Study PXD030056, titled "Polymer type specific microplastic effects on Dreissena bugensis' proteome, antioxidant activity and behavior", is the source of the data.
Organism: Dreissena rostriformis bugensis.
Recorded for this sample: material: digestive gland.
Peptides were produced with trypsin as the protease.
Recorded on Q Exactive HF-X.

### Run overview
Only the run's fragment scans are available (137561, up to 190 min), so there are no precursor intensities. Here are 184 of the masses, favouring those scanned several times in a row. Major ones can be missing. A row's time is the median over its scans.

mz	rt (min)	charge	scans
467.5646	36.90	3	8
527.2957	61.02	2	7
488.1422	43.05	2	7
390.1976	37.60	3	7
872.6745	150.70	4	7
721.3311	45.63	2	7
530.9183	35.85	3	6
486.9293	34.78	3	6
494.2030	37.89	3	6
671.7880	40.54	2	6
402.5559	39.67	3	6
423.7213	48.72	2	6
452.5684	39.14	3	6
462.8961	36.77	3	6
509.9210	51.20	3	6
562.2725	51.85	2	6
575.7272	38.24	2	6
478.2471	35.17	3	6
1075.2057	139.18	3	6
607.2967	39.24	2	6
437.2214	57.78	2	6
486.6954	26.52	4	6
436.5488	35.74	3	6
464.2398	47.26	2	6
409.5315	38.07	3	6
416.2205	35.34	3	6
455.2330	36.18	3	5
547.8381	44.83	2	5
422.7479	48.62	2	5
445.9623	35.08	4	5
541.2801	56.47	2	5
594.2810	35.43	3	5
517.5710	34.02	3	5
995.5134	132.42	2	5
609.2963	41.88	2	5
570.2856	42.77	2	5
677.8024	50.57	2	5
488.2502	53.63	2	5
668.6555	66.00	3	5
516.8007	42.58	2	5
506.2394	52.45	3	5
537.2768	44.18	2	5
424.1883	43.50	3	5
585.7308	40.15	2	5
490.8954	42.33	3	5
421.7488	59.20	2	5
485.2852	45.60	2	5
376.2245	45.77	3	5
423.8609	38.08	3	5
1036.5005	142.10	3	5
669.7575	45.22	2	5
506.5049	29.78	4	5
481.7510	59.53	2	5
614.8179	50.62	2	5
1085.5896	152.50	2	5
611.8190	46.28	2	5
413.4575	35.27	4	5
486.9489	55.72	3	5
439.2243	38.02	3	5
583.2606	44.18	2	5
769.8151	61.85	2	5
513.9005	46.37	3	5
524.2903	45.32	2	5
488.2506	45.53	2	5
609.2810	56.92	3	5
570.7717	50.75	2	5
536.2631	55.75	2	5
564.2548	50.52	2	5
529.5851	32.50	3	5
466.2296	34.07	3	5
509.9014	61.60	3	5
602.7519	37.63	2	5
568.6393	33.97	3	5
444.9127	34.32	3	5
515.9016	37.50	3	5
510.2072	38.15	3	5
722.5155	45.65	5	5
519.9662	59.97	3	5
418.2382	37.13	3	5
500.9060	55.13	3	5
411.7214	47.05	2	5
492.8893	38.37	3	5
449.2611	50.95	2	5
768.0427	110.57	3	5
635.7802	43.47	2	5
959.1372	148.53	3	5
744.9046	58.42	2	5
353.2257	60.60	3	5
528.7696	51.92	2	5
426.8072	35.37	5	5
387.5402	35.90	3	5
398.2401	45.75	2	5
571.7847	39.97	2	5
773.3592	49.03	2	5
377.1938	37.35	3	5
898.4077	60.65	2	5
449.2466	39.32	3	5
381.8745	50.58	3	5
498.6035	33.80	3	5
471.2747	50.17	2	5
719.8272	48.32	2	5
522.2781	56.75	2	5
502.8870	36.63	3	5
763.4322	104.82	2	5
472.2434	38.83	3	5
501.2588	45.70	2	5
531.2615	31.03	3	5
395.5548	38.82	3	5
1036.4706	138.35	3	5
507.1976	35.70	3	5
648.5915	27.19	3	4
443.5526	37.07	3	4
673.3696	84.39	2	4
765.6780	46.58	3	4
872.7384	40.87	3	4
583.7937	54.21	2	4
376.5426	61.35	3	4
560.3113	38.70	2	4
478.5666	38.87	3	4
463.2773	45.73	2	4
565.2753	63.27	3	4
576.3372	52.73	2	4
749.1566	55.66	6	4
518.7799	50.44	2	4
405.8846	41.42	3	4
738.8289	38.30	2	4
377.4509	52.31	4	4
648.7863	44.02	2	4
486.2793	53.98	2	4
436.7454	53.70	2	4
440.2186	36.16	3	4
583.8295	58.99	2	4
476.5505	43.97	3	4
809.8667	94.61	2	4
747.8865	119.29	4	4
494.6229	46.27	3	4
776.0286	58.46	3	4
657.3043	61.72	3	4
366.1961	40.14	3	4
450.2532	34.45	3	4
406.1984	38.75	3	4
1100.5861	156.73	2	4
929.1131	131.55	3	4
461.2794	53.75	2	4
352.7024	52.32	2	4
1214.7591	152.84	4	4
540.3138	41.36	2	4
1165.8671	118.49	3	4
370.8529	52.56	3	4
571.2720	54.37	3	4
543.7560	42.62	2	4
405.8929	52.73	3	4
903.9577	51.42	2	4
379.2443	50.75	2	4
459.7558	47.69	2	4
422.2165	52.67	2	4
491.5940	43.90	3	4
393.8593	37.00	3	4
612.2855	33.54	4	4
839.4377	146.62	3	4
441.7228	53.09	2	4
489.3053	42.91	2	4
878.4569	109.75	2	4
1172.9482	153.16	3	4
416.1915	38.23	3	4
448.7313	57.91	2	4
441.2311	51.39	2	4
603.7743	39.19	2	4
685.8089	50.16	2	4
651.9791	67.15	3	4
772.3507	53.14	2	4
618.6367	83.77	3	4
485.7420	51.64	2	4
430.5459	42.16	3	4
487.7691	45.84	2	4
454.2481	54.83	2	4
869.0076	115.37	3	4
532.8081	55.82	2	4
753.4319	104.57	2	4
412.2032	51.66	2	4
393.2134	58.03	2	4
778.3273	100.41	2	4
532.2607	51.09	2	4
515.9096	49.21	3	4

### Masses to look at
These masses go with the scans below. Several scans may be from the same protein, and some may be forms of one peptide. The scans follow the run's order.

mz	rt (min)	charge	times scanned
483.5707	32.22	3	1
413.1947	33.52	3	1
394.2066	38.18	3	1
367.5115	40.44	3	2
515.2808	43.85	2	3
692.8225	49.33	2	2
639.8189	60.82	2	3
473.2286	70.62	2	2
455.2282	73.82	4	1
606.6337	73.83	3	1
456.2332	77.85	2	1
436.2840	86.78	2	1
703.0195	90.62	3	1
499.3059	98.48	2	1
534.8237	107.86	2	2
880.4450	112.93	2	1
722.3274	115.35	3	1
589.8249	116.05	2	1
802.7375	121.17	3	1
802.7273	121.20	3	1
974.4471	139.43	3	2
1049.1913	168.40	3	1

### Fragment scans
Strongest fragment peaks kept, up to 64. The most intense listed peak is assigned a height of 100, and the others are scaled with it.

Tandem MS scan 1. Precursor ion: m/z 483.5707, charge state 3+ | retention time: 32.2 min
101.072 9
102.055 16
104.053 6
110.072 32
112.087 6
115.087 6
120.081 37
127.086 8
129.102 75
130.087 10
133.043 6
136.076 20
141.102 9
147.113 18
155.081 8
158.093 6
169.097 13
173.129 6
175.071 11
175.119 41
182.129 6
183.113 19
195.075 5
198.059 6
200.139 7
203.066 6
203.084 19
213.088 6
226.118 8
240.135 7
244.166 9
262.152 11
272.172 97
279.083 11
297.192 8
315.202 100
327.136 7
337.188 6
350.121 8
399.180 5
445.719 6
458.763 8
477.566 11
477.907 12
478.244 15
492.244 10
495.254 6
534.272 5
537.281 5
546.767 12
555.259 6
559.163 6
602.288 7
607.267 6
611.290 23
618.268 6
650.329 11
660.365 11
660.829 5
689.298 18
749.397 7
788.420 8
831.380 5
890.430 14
What each peak is: no ion series assigned
Peptide call: unassigned

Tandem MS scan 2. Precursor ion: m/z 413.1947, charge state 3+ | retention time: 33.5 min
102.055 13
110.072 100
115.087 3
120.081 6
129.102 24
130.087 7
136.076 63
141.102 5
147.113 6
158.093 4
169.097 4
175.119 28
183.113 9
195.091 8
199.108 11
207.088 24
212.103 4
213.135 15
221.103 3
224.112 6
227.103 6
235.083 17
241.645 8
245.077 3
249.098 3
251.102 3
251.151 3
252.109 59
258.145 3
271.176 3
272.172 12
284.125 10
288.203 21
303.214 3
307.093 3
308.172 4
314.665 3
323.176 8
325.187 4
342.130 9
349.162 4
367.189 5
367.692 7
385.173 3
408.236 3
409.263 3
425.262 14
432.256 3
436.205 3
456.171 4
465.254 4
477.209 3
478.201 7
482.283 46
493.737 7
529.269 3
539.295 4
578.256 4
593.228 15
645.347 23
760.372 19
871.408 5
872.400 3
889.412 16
What each peak is:
* 175.119 = y1
* 288.203 = y2
* 425.262 = y3
* 213.135 = y3++
* 482.283 = y4
* 241.645 = y4++
* 645.347 = y5
* 323.176 = y5++
* 760.372 = y6
* 889.412 = y7
* 493.737 = y8++
* 252.109 = b2
* 349.162 = b3
* 478.201 = b4
* 593.228 = b5
* 158.093 = y1-NH3
* 271.176 = y2-NH3
* 408.236 = y3-NH3
* 465.254 = y4-NH3
* 314.665 = y5-NH3++
* 871.408 = y7-H2O
* 436.205 = y7-H2O++
* 235.083 = b2-NH3
* 224.112 = a2
* 199.108 = internal PE-CO
* 212.103 = internal NP
* 227.103 = internal PE
* 245.077 = internal ED
* 251.151 = internal HL
* 308.172 = internal GHL
* 342.130 = internal PED
* 456.171 = internal NPED
* 102.055 = imm(E)
* 110.072 = imm(H)
* 136.076 = imm(Y)
Peptide call: HNPEDYGHLR
Conf.: confident

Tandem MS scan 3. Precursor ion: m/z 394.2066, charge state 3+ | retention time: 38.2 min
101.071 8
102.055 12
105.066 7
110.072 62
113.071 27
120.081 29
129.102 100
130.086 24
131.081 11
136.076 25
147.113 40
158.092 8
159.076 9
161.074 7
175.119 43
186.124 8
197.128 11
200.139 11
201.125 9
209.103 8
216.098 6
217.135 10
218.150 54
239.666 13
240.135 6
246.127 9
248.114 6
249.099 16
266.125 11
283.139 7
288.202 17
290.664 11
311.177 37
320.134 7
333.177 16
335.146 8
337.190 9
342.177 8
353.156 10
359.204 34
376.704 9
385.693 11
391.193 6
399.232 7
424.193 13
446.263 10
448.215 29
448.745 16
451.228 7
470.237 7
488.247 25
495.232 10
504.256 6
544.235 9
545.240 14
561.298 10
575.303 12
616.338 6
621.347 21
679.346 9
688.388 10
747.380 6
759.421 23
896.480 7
What each peak is: no ion series assigned
Peptide call: unknown

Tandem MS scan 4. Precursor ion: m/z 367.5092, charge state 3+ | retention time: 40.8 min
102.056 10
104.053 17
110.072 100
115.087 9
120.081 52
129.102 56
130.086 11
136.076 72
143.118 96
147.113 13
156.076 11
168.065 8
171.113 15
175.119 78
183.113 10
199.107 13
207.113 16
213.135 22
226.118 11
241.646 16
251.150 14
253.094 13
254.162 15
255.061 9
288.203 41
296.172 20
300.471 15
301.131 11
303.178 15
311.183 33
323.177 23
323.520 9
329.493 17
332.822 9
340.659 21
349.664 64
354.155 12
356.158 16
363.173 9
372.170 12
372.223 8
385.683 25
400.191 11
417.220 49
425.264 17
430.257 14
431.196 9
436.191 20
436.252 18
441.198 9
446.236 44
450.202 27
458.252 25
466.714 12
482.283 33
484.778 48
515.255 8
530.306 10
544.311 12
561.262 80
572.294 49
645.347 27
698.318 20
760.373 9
Against scan 2, the neutral mass is about 137.06 Da lighter. Recurring here: scan 2's y2, y3, y3++, y4, y4++, y5, y5++ and y6.
What each peak is:
* 175.119 = y1
* 288.203 = y2
* 425.264 = y3
* 213.135 = y3++
* 482.283 = y4
* 241.646 = y4++
* 645.347 = y5
* 323.177 = y5++
* 760.373 = y6
* 329.493 = y8+++
* 102.056 = imm(E)
* 110.072 = imm(H)
* 136.076 = imm(Y)
Peptide call: NPEDYGHLR
Conf.: confident

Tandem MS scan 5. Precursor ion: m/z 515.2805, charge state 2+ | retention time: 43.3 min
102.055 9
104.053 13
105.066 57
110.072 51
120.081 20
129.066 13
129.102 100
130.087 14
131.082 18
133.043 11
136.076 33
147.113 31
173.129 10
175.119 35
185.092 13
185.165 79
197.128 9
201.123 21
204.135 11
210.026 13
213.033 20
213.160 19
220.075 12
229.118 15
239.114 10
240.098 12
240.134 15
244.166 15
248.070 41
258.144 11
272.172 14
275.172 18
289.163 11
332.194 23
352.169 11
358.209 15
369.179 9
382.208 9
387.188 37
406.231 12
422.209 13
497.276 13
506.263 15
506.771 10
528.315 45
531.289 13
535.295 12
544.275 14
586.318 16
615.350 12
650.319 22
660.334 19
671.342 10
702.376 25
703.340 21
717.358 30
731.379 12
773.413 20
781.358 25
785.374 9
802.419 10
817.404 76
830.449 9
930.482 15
What each peak is:
* 147.113 = y1
* 275.172 = y2
* 332.194 = y3
* 528.315 = y5
* 615.350 = y6
* 702.376 = y7
* 817.404 = y8
* 930.482 = y9
* 213.160 = b2
* 129.102 = y1-H2O
* 130.087 = y1-NH3
* 258.144 = y2-NH3
* 185.165 = a2
* 506.771 = parent-NH3++
* 382.208 = internal PVGQ
Peptide call: VLDSSPVGQK
Conf.: confident

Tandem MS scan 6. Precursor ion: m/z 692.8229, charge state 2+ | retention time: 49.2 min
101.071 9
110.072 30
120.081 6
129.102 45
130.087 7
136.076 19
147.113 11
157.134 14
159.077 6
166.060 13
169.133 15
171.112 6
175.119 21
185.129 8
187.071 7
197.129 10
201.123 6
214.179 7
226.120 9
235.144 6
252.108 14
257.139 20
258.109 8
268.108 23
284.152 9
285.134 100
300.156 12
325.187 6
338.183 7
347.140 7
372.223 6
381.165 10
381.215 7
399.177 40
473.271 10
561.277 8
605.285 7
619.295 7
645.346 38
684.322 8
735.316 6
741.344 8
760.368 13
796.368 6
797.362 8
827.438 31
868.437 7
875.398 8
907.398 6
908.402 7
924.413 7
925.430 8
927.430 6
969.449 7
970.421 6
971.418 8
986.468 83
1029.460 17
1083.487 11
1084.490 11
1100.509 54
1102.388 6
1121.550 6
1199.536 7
Compared with scan 2, this peptide measures about 147.07 Da heavier. Shared peaks include scan 2's y1, y5 and y6. Shifted by that mass: that scan's b2 to 399.177 (b3 here).
What each peak is:
* 175.119 = y1
* 645.346 = y5
* 760.368 = y6
* 986.468 = y8
* 1100.509 = y9
* 619.295 = y10++
* 285.134 = b2
* 399.177 = b3
* 969.449 = y8-NH3
* 1083.487 = y9-NH3
* 381.165 = b3-H2O
* 257.139 = a2
* 252.108 = internal HN
* 110.072 = imm(H)
* 120.081 = imm(F)
* 136.076 = imm(Y)
* 1084.490 = y9-NH3 isotope
Peptide call: FHNPEDYGHLR
Conf.: confident

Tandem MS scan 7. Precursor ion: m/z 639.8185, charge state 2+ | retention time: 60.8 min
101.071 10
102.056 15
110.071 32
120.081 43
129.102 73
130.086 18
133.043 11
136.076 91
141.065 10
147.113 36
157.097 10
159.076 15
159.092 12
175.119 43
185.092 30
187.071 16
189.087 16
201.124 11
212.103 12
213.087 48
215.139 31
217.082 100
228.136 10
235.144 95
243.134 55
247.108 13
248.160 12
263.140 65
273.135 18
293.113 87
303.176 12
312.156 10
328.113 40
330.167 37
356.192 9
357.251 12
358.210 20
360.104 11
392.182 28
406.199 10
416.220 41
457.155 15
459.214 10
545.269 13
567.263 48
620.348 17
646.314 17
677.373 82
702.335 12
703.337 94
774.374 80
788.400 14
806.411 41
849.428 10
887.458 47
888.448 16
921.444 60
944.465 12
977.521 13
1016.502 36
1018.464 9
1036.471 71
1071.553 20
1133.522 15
What each peak is:
* 175.119 = y1
* 545.269 = y5
* 646.314 = y6
* 703.337 = y7
* 774.374 = y8
* 887.458 = y9
* 1016.502 = y10
* 263.140 = b2
* 392.182 = b3
* 235.144 = a2
* 406.199 = internal YEI
* 102.056 = imm(E)
* 136.076 = imm(Y)
Peptide call: VYEIAGTEPSGR
Conf.: confident

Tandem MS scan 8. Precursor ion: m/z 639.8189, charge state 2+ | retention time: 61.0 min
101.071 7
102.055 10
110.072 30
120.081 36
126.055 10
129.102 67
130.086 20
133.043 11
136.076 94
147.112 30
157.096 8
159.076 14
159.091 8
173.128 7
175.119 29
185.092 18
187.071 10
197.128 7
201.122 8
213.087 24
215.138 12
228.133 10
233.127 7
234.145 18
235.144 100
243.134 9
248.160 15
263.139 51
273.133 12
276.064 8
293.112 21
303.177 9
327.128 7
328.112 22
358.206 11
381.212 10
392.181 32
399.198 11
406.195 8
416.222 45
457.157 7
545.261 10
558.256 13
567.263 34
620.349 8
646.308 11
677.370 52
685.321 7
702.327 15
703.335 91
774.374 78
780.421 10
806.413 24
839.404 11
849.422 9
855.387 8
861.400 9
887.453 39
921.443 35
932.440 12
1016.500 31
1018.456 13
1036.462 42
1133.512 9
Same precursor as scan 7 and at about the same time. Recurring here: scan 7's b3, y1, y5, y6, y7, y8, y9 and y10.
What each peak is:
* 175.119 = y1
* 416.222 = y4
* 545.261 = y5
* 646.308 = y6
* 703.335 = y7
* 774.374 = y8
* 887.453 = y9
* 1016.500 = y10
* 263.139 = b2
* 392.181 = b3
* 399.198 = y4-NH3
* 685.321 = y7-H2O
* 235.144 = a2
* 157.096 = internal PS-CO
* 159.076 = internal GT
* 185.092 = internal PS
* 215.138 = internal EI-CO
* 243.134 = internal EI
* 293.112 = internal YE
* 406.195 = internal YEI
* 102.055 = imm(E)
* 136.076 = imm(Y)
Peptide call: VYEIAGTEPSGR
Conf.: confident

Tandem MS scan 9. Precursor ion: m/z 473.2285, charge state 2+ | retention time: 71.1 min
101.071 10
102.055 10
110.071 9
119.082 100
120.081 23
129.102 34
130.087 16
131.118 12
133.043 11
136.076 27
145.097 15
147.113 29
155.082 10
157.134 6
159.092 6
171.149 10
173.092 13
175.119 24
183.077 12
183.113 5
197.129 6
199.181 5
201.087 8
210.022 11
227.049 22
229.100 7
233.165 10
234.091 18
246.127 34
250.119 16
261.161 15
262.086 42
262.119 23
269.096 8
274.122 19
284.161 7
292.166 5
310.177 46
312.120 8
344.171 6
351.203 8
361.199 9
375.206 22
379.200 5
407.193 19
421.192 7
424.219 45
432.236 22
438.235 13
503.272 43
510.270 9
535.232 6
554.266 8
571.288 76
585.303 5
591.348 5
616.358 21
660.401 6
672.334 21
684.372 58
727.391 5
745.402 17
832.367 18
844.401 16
What each peak is:
* 147.113 = y1
* 310.177 = y2
* 424.219 = y3
* 571.288 = y4
* 684.372 = y5
* 844.401 = y6
* 262.086 = b2
* 129.102 = y1-H2O
* 130.087 = y1-NH3
* 292.166 = y2-H2O
* 407.193 = y3-NH3
* 554.266 = y4-NH3
* 234.091 = a2
* 375.206 = internal LFN
* 421.192 = internal C[Carbamidomethyl]LF
* 535.232 = internal C[Carbamidomethyl]LFN
* 120.081 = imm(F)
* 133.043 = imm(C(cam))
* 136.076 = imm(Y)
Peptide call: TC[Carbamidomethyl]LFNYK
Conf.: confident

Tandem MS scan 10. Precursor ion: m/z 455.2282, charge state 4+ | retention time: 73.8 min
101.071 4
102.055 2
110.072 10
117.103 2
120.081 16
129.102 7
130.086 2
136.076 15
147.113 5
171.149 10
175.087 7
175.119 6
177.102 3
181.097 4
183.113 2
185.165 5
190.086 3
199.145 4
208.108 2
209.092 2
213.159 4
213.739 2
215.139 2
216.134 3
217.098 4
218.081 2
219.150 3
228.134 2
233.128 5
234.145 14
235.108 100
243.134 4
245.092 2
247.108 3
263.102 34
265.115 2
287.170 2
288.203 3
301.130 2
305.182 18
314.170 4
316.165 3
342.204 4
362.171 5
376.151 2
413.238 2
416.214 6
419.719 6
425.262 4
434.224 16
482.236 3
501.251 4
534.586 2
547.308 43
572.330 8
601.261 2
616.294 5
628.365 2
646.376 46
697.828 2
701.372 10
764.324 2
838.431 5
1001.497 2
What each peak is:
* 175.119 = y1
* 288.203 = y2
* 425.262 = y3
* 572.330 = y4
* 701.372 = y5
* 838.431 = y6
* 419.719 = y6++
* 1001.497 = y7
* 501.251 = y7++
* 616.294 = y9++
* 697.828 = y10++
* 199.145 = b2
* 171.149 = a2
* 362.171 = internal PYT
* 101.071 = imm(Q)
* 102.055 = imm(E)
* 110.072 = imm(H)
* 120.081 = imm(F)
* 136.076 = imm(Y)
Peptide call: VVQPYTEYHEFHLR
Conf.: confident

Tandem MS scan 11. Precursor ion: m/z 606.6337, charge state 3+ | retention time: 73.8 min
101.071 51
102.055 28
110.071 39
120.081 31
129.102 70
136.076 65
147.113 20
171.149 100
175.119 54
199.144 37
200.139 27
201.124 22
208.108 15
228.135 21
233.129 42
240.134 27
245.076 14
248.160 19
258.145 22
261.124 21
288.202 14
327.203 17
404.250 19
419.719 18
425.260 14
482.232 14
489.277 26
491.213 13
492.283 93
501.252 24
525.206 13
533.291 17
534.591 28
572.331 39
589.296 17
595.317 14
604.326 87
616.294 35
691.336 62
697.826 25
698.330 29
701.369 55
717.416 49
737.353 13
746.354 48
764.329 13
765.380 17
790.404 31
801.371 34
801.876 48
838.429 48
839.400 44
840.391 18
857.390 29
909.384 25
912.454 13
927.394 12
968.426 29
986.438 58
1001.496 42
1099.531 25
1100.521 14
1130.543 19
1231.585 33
The same neutral mass as scan 10, at another charge and at about the same time. The peaks in common include that scan's y4, y5, y6, y6++, y7, y7++, y9++ and y10++.
What each peak is:
* 175.119 = y1
* 288.202 = y2
* 425.260 = y3
* 572.331 = y4
* 701.369 = y5
* 838.429 = y6
* 419.719 = y6++
* 1001.496 = y7
* 501.252 = y7++
* 1130.543 = y8
* 1231.585 = y9
* 616.294 = y9++
* 697.826 = y10++
* 746.354 = y11++
* 199.144 = b2
* 327.203 = b3
* 737.353 = y11-H2O++
* 801.371 = y12-H2O++
* 801.876 = y12-NH3++
* 1099.531 = b9-H2O
* 171.149 = a2
* 200.139 = internal VQ-CO
* 228.135 = internal VQ
* 233.129 = internal PY-CO
* 261.124 = internal PY
* 491.213 = internal PYTE
* 101.071 = imm(Q)
* 102.055 = imm(E)
* 110.071 = imm(H)
* 120.081 = imm(F)
* 136.076 = imm(Y)
* 698.330 = y10++ isotope
Peptide call: VVQPYTEYHEFHLR
Conf.: confident

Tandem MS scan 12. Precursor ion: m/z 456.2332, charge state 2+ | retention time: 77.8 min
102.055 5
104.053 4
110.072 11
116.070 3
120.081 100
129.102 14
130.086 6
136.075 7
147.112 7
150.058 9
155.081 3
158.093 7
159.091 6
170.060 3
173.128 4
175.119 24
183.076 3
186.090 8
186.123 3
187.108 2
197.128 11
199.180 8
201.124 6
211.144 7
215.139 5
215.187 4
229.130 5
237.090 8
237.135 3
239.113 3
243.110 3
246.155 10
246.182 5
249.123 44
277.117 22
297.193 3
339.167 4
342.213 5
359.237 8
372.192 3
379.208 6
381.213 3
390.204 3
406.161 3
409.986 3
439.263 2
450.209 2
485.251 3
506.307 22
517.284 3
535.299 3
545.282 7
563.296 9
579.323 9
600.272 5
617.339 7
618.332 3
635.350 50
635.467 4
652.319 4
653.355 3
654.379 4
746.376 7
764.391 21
What each peak is:
* 175.119 = y1
* 246.155 = y2
* 359.237 = y3
* 506.307 = y4
* 635.350 = y5
* 764.391 = y6
* 277.117 = b2
* 406.161 = b3
* 158.093 = y1-NH3
* 229.130 = y2-NH3
* 342.213 = y3-NH3
* 617.339 = y5-H2O
* 746.376 = y6-H2O
* 249.123 = a2
* 372.192 = internal EFL-H2O
* 390.204 = internal EFL
* 102.055 = imm(E)
* 120.081 = imm(F)
Peptide call: FEEFLAR
Conf.: confident

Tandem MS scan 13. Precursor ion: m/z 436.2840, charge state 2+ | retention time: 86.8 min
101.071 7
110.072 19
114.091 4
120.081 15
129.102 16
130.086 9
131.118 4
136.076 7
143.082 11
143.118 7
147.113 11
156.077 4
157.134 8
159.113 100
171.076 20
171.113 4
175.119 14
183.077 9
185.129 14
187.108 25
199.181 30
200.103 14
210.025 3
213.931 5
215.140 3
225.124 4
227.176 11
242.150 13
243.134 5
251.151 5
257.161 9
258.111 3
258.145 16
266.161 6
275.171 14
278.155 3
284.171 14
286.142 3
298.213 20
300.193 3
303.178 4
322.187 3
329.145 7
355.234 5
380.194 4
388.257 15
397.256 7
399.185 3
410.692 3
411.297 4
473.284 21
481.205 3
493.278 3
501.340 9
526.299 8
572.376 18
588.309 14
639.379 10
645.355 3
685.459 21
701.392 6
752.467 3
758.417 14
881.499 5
What each peak is:
* 147.113 = y1
* 275.171 = y2
* 388.257 = y3
* 501.340 = y4
* 572.376 = y5
* 685.459 = y6
* 187.108 = b2
* 300.193 = b3
* 129.102 = y1-H2O
* 130.086 = y1-NH3
* 257.161 = y2-H2O
* 258.145 = y2-NH3
* 159.113 = a2
* 298.213 = internal LAI
* 355.234 = internal ILQ
* 411.297 = internal LAIL
* 101.071 = imm(Q)
Peptide call: SVLAILQK
Conf.: confident

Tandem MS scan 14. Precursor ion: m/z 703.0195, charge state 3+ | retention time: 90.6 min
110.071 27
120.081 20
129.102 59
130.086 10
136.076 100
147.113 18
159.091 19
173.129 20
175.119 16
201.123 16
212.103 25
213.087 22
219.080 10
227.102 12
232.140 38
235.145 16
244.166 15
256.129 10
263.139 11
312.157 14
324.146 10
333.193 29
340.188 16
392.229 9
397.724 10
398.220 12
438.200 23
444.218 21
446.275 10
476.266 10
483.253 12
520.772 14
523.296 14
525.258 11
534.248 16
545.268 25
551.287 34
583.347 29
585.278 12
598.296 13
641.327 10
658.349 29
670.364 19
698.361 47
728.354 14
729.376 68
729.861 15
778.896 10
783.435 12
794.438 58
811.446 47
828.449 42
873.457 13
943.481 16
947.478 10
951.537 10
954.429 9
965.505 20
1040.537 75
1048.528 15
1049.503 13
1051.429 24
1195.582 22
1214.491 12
What each peak is: no ion series assigned
Peptide call: no confident match

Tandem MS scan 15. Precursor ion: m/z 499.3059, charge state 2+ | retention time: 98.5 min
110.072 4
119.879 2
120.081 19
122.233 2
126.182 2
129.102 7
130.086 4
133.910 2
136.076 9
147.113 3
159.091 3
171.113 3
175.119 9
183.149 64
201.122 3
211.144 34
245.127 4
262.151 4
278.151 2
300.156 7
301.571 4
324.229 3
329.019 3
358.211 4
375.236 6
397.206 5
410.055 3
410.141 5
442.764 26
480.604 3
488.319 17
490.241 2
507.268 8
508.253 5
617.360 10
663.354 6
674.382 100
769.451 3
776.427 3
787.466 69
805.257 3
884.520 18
What each peak is:
* 175.119 = y1
* 262.151 = y2
* 375.236 = y3
* 488.319 = y4
* 617.360 = y5
* 674.382 = y6
* 787.466 = y7
* 884.520 = y8
* 442.764 = y8++
* 211.144 = b2
* 324.229 = b3
* 245.127 = y2-NH3
* 358.211 = y3-NH3
* 769.451 = y7-H2O
* 183.149 = a2
* 171.113 = internal LG
* 201.122 = internal LS
* 300.156 = internal LGE
* 397.206 = internal PLGE
Peptide call: LPLGEILSR
Conf.: confident

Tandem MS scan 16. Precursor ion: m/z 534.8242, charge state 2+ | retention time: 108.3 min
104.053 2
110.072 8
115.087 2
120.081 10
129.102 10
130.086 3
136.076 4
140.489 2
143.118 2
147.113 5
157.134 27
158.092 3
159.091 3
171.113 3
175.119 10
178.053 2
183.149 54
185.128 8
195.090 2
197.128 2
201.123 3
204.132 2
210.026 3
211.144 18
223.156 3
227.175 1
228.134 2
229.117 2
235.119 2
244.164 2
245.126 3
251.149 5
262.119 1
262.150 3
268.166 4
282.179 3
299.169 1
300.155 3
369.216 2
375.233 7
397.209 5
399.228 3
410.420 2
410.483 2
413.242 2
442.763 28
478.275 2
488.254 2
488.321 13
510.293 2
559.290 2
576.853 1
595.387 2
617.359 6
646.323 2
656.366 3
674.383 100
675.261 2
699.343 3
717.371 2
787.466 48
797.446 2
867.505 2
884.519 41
Compared with scan 15, the neutral mass is about 71.04 Da heavier. Recurring here: scan 15's y2, y3, y4, y5, y6, y7, y8 and y8++. Shifted by that mass: that scan's b2 to 282.179 (b3 here).
What each peak is:
* 175.119 = y1
* 262.150 = y2
* 375.233 = y3
* 488.321 = y4
* 617.359 = y5
* 674.383 = y6
* 787.466 = y7
* 884.519 = y8
* 442.763 = y8++
* 185.128 = b2
* 282.179 = b3
* 158.092 = y1-NH3
* 245.126 = y2-NH3
* 656.366 = y6-H2O
* 157.134 = a2
* 143.118 = internal LG-CO
* 171.113 = internal LG
* 183.149 = internal LP-CO
* 201.123 = internal LS
* 211.144 = internal LP
* 227.175 = internal IL
* 268.166 = internal PLG
* 300.155 = internal LGE
* 397.209 = internal PLGE
* 413.242 = internal LGEI
* 510.293 = internal PLGEI
Peptide call: ALPLGEILSR
Conf.: confident

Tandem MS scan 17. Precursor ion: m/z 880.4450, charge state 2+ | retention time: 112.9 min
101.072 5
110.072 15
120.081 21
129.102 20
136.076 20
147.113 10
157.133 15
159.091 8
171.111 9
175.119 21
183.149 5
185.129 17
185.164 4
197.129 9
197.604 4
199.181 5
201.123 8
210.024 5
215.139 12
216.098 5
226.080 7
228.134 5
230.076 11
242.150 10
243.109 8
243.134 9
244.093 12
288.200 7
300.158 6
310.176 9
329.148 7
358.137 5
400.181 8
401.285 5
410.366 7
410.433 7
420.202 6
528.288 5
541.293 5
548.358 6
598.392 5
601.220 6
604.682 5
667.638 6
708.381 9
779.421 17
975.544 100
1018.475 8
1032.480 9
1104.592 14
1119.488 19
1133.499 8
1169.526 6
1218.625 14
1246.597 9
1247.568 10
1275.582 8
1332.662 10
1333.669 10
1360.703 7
What each peak is:
* 175.119 = y1
* 288.200 = y2
* 401.285 = y3
* 548.358 = y4
* 708.381 = y5
* 779.421 = y6
* 975.544 = y8
* 1104.592 = y9
* 1218.625 = y10
* 1332.662 = y11
* 185.129 = b2
* 300.158 = b3
* 157.133 = a2
* 171.111 = internal VA
* 197.129 = internal PV
* 216.098 = internal DQ-CO
* 243.109 = internal QN
* 244.093 = internal DQ
* 358.137 = internal DQN
* 101.072 = imm(Q)
* 120.081 = imm(F)
* 1333.669 = y11 isotope
Peptide call: AIDQNNEPVAC[Carbamidomethyl]FLIR
Conf.: confident

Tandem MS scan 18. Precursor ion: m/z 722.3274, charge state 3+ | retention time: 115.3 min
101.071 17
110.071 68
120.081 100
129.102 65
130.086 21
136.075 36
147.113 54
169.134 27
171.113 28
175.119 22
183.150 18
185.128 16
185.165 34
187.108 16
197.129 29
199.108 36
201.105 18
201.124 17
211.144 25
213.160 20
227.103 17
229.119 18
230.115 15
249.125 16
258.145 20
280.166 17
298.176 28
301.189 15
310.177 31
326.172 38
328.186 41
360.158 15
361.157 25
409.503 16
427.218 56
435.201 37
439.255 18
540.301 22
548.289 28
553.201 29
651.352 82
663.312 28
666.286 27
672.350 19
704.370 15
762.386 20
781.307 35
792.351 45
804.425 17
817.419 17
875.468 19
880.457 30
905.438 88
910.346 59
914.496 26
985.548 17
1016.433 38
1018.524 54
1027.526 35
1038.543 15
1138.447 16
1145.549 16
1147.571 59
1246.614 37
What each peak is:
* 147.113 = y1
* 310.177 = y2
* 651.352 = y5
* 880.457 = y7
* 1027.526 = y8
* 553.201 = b5
* 666.286 = b6
* 781.307 = b7
* 910.346 = b8
* 1138.447 = b10
* 129.102 = y1-H2O
* 130.086 = y1-NH3
* 762.386 = y6-NH3
* 101.071 = imm(Q)
* 110.071 = imm(H)
* 120.081 = imm(F)
* 136.075 = imm(Y)
Peptide call: N[Deamidated]GHNEIDEPMFTQPLMYK
Conf.: probable
Also possible: NGHN[Deamidated]EIDEPMFTQPLMYK, unlikely

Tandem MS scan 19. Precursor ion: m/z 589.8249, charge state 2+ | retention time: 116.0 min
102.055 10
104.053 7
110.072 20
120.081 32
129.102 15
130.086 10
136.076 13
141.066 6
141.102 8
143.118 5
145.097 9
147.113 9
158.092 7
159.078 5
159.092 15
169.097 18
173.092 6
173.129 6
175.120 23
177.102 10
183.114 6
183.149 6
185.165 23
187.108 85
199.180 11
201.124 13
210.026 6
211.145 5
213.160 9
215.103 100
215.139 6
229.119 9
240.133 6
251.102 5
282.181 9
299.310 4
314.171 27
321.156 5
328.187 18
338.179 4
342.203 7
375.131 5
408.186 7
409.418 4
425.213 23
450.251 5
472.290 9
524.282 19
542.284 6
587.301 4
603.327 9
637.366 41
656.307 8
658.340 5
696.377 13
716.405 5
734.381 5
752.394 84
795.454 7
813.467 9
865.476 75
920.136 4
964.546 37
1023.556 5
What each peak is:
* 175.120 = y1
* 338.179 = y2
* 425.213 = y3
* 524.282 = y4
* 637.366 = y5
* 752.394 = y6
* 865.476 = y7
* 964.546 = y8
* 215.103 = b2
* 314.171 = b3
* 542.284 = b5
* 158.092 = y1-NH3
* 321.156 = y2-NH3
* 408.186 = y3-NH3
* 734.381 = y6-H2O
* 187.108 = a2
* 185.165 = internal VI-CO
* 201.124 = internal ID-CO
* 213.160 = internal VI
* 229.119 = internal ID
* 251.102 = internal SY
* 328.187 = internal VID
* 342.203 = internal IDL
* 136.076 = imm(Y)
Peptide call: DVVIDLVSYR
Conf.: confident

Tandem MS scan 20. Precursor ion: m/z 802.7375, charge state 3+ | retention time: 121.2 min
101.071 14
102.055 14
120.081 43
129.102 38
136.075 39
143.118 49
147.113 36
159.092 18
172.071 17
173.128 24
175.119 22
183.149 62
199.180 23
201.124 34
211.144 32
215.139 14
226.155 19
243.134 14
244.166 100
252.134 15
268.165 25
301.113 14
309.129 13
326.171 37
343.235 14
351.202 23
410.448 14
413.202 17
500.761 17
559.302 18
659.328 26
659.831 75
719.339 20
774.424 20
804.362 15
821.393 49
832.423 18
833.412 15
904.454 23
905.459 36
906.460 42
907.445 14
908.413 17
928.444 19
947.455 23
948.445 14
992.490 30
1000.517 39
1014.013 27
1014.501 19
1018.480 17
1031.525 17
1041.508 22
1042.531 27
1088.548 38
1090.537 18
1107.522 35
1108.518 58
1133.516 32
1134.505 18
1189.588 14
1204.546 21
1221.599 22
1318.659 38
What each peak is:
* 147.113 = y1
* 244.166 = y2
* 343.235 = y3
* 559.302 = y5
* 719.339 = y6
* 832.423 = y7
* 947.455 = y8
* 1018.480 = y9
* 1133.516 = y10
* 1204.546 = y11
* 659.328 = y12++
* 992.490 = y19++
* 309.129 = b3
* 821.393 = b8
* 1031.525 = b10
* 1088.548 = b11
* 129.102 = y1-H2O
* 226.155 = y2-H2O
* 804.362 = b8-NH3
* 1014.501 = b10-NH3
* 268.165 = internal PLG
* 326.171 = internal LDP
* 413.202 = internal SEVP
* 102.055 = imm(E)
* 659.831 = y12++ isotope
Peptide call: GHNIGNLDPLGIADADLC[Carbamidomethyl]SEVPK selected as M+1
Conf.: probable

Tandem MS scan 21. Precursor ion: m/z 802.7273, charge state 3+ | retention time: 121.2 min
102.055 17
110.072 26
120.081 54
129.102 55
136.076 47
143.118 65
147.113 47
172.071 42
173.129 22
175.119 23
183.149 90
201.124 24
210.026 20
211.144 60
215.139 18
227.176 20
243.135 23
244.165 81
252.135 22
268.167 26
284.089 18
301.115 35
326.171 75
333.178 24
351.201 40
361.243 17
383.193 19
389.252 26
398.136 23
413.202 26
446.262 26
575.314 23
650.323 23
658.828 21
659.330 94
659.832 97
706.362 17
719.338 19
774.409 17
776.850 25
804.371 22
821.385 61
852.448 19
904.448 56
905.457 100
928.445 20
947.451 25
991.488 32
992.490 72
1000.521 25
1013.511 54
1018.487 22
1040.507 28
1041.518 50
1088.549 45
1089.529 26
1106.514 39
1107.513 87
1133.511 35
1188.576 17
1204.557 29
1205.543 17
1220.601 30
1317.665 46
What each peak is:
* 147.113 = y1
* 244.165 = y2
* 719.338 = y6
* 947.451 = y8
* 1018.487 = y9
* 1133.511 = y10
* 1204.557 = y11
* 659.330 = y12++
* 992.490 = y19++
* 706.362 = b7
* 821.385 = b8
* 1088.549 = b11
* 129.102 = y1-H2O
* 650.323 = y12-H2O++
* 1040.507 = y20-NH3++
* 804.371 = b8-NH3
* 1013.511 = b10-H2O
* 268.167 = internal PLG
* 326.171 = internal LDP
* 383.193 = internal DPLG
* 413.202 = internal SEVP
* 102.055 = imm(E)
* 110.072 = imm(H)
* 659.832 = y12++ isotope
Peptide call: GHNIGNLDPLGIADADLC[Carbamidomethyl]SEVPK selected as M+1
Conf.: confident

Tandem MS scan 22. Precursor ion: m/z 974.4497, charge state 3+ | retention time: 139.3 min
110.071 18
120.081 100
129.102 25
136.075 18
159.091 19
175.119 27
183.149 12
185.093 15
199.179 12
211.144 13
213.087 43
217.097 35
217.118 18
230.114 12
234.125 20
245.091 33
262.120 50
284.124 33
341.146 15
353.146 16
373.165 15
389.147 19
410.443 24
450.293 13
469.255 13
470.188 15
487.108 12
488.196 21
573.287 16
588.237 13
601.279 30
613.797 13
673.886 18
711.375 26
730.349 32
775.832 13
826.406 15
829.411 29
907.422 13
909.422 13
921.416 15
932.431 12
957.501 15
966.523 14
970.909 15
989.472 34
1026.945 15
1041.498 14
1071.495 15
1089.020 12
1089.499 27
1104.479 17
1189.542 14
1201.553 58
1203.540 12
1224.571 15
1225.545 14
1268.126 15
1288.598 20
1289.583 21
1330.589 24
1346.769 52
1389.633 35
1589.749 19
What each peak is: no ion series assigned
Peptide call: unknown

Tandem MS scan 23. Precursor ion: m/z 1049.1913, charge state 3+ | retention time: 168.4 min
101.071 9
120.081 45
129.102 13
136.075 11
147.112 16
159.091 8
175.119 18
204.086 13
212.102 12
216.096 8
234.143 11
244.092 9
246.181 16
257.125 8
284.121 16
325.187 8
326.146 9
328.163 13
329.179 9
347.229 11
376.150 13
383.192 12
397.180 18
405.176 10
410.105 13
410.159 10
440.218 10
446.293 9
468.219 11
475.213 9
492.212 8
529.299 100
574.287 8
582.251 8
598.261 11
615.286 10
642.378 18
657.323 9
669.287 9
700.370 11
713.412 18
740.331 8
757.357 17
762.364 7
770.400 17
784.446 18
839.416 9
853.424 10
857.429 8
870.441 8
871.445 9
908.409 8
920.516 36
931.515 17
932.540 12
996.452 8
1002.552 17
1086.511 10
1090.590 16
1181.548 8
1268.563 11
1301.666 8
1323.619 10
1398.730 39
What each peak is: no ion series assigned
Peptide call: no confident match

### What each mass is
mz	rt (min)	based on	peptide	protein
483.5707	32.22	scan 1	unlabelled	-
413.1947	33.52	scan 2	HNPEDYGHLR	Uncharacterized protein (A0A9D4MWM7)
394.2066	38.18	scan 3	unlabelled	-
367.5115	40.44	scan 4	NPEDYGHLR	Uncharacterized protein (A0A9D4MWM7)
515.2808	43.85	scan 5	VLDSSPVGQK	RING-type E3 ubiquitin transferase (A0A9D4EPT3)
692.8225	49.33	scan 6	FHNPEDYGHLR	Uncharacterized protein (A0A9D4MWM7)
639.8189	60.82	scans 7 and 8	VYEIAGTEPSGR	RING-type E3 ubiquitin transferase (A0A9D4EPT3)
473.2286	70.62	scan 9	TC[Carbamidomethyl]LFNYK	Uncharacterized protein (A0A9D4MWM7)
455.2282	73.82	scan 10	VVQPYTEYHEFHLR	Uncharacterized protein (A0A9D4MWM7)
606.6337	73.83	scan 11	VVQPYTEYHEFHLR	Uncharacterized protein (A0A9D4MWM7)
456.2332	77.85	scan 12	FEEFLAR	oxoglutarate dehydrogenase (succinyl-transferring) (A0A9D4LPE3)
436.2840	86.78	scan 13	SVLAILQK	RING-type E3 ubiquitin transferase (A0A9D4EPT3)
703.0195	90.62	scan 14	unlabelled	-
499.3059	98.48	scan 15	LPLGEILSR	oxoglutarate dehydrogenase (succinyl-transferring) (A0A9D4LPE3)
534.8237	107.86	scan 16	ALPLGEILSR	oxoglutarate dehydrogenase (succinyl-transferring) (A0A9D4LPE3)
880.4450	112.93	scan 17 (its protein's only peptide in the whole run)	AIDQNNEPVAC[Carbamidomethyl]FLIR	BTB domain-containing protein (A0A9D4RS80) (rests on one peptide)
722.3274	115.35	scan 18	N[Deamidated]GHNEIDEPMFTQPLMYK (site uncertain)	oxoglutarate dehydrogenase (succinyl-transferring) (A0A9D4LPE3)
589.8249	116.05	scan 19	DVVIDLVSYR	oxoglutarate dehydrogenase (succinyl-transferring) (A0A9D4LPE3)
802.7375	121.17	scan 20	GHNIGNLDPLGIADADLC[Carbamidomethyl]SEVPK selected as M+1	oxoglutarate dehydrogenase (succinyl-transferring) (A0A9D4LPE3)
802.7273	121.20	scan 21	GHNIGNLDPLGIADADLC[Carbamidomethyl]SEVPK selected as M+1	oxoglutarate dehydrogenase (succinyl-transferring) (A0A9D4LPE3)
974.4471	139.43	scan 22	unlabelled	-
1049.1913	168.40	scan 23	unlabelled	-

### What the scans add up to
- Scans 2, 4, 6, 9, 10 and 11: 5 peptides of Uncharacterized protein (DPMN_009236, A0A9D4MWM7, Dreissena polymorpha). These scans cover residues 37-50, 104-110 and 114-124 of its 133 residues.
- Scans 5, 7, 8 and 13: 3 peptides of RING-type E3 ubiquitin transferase (DPMN_161528, A0A9D4EPT3, Dreissena polymorpha). These scans cover residues 82-91, 438-449 and 516-523 of its 941 residues.
- Scans 12, 15, 16, 18, 19, 20 and 21: 6 peptides of oxoglutarate dehydrogenase (succinyl-transferring) (DPMN_024570, A0A9D4LPE3, Dreissena polymorpha). These scans cover residues 3-25, 57-66, 121-127, 357-366 and 368-385 of its 420 residues.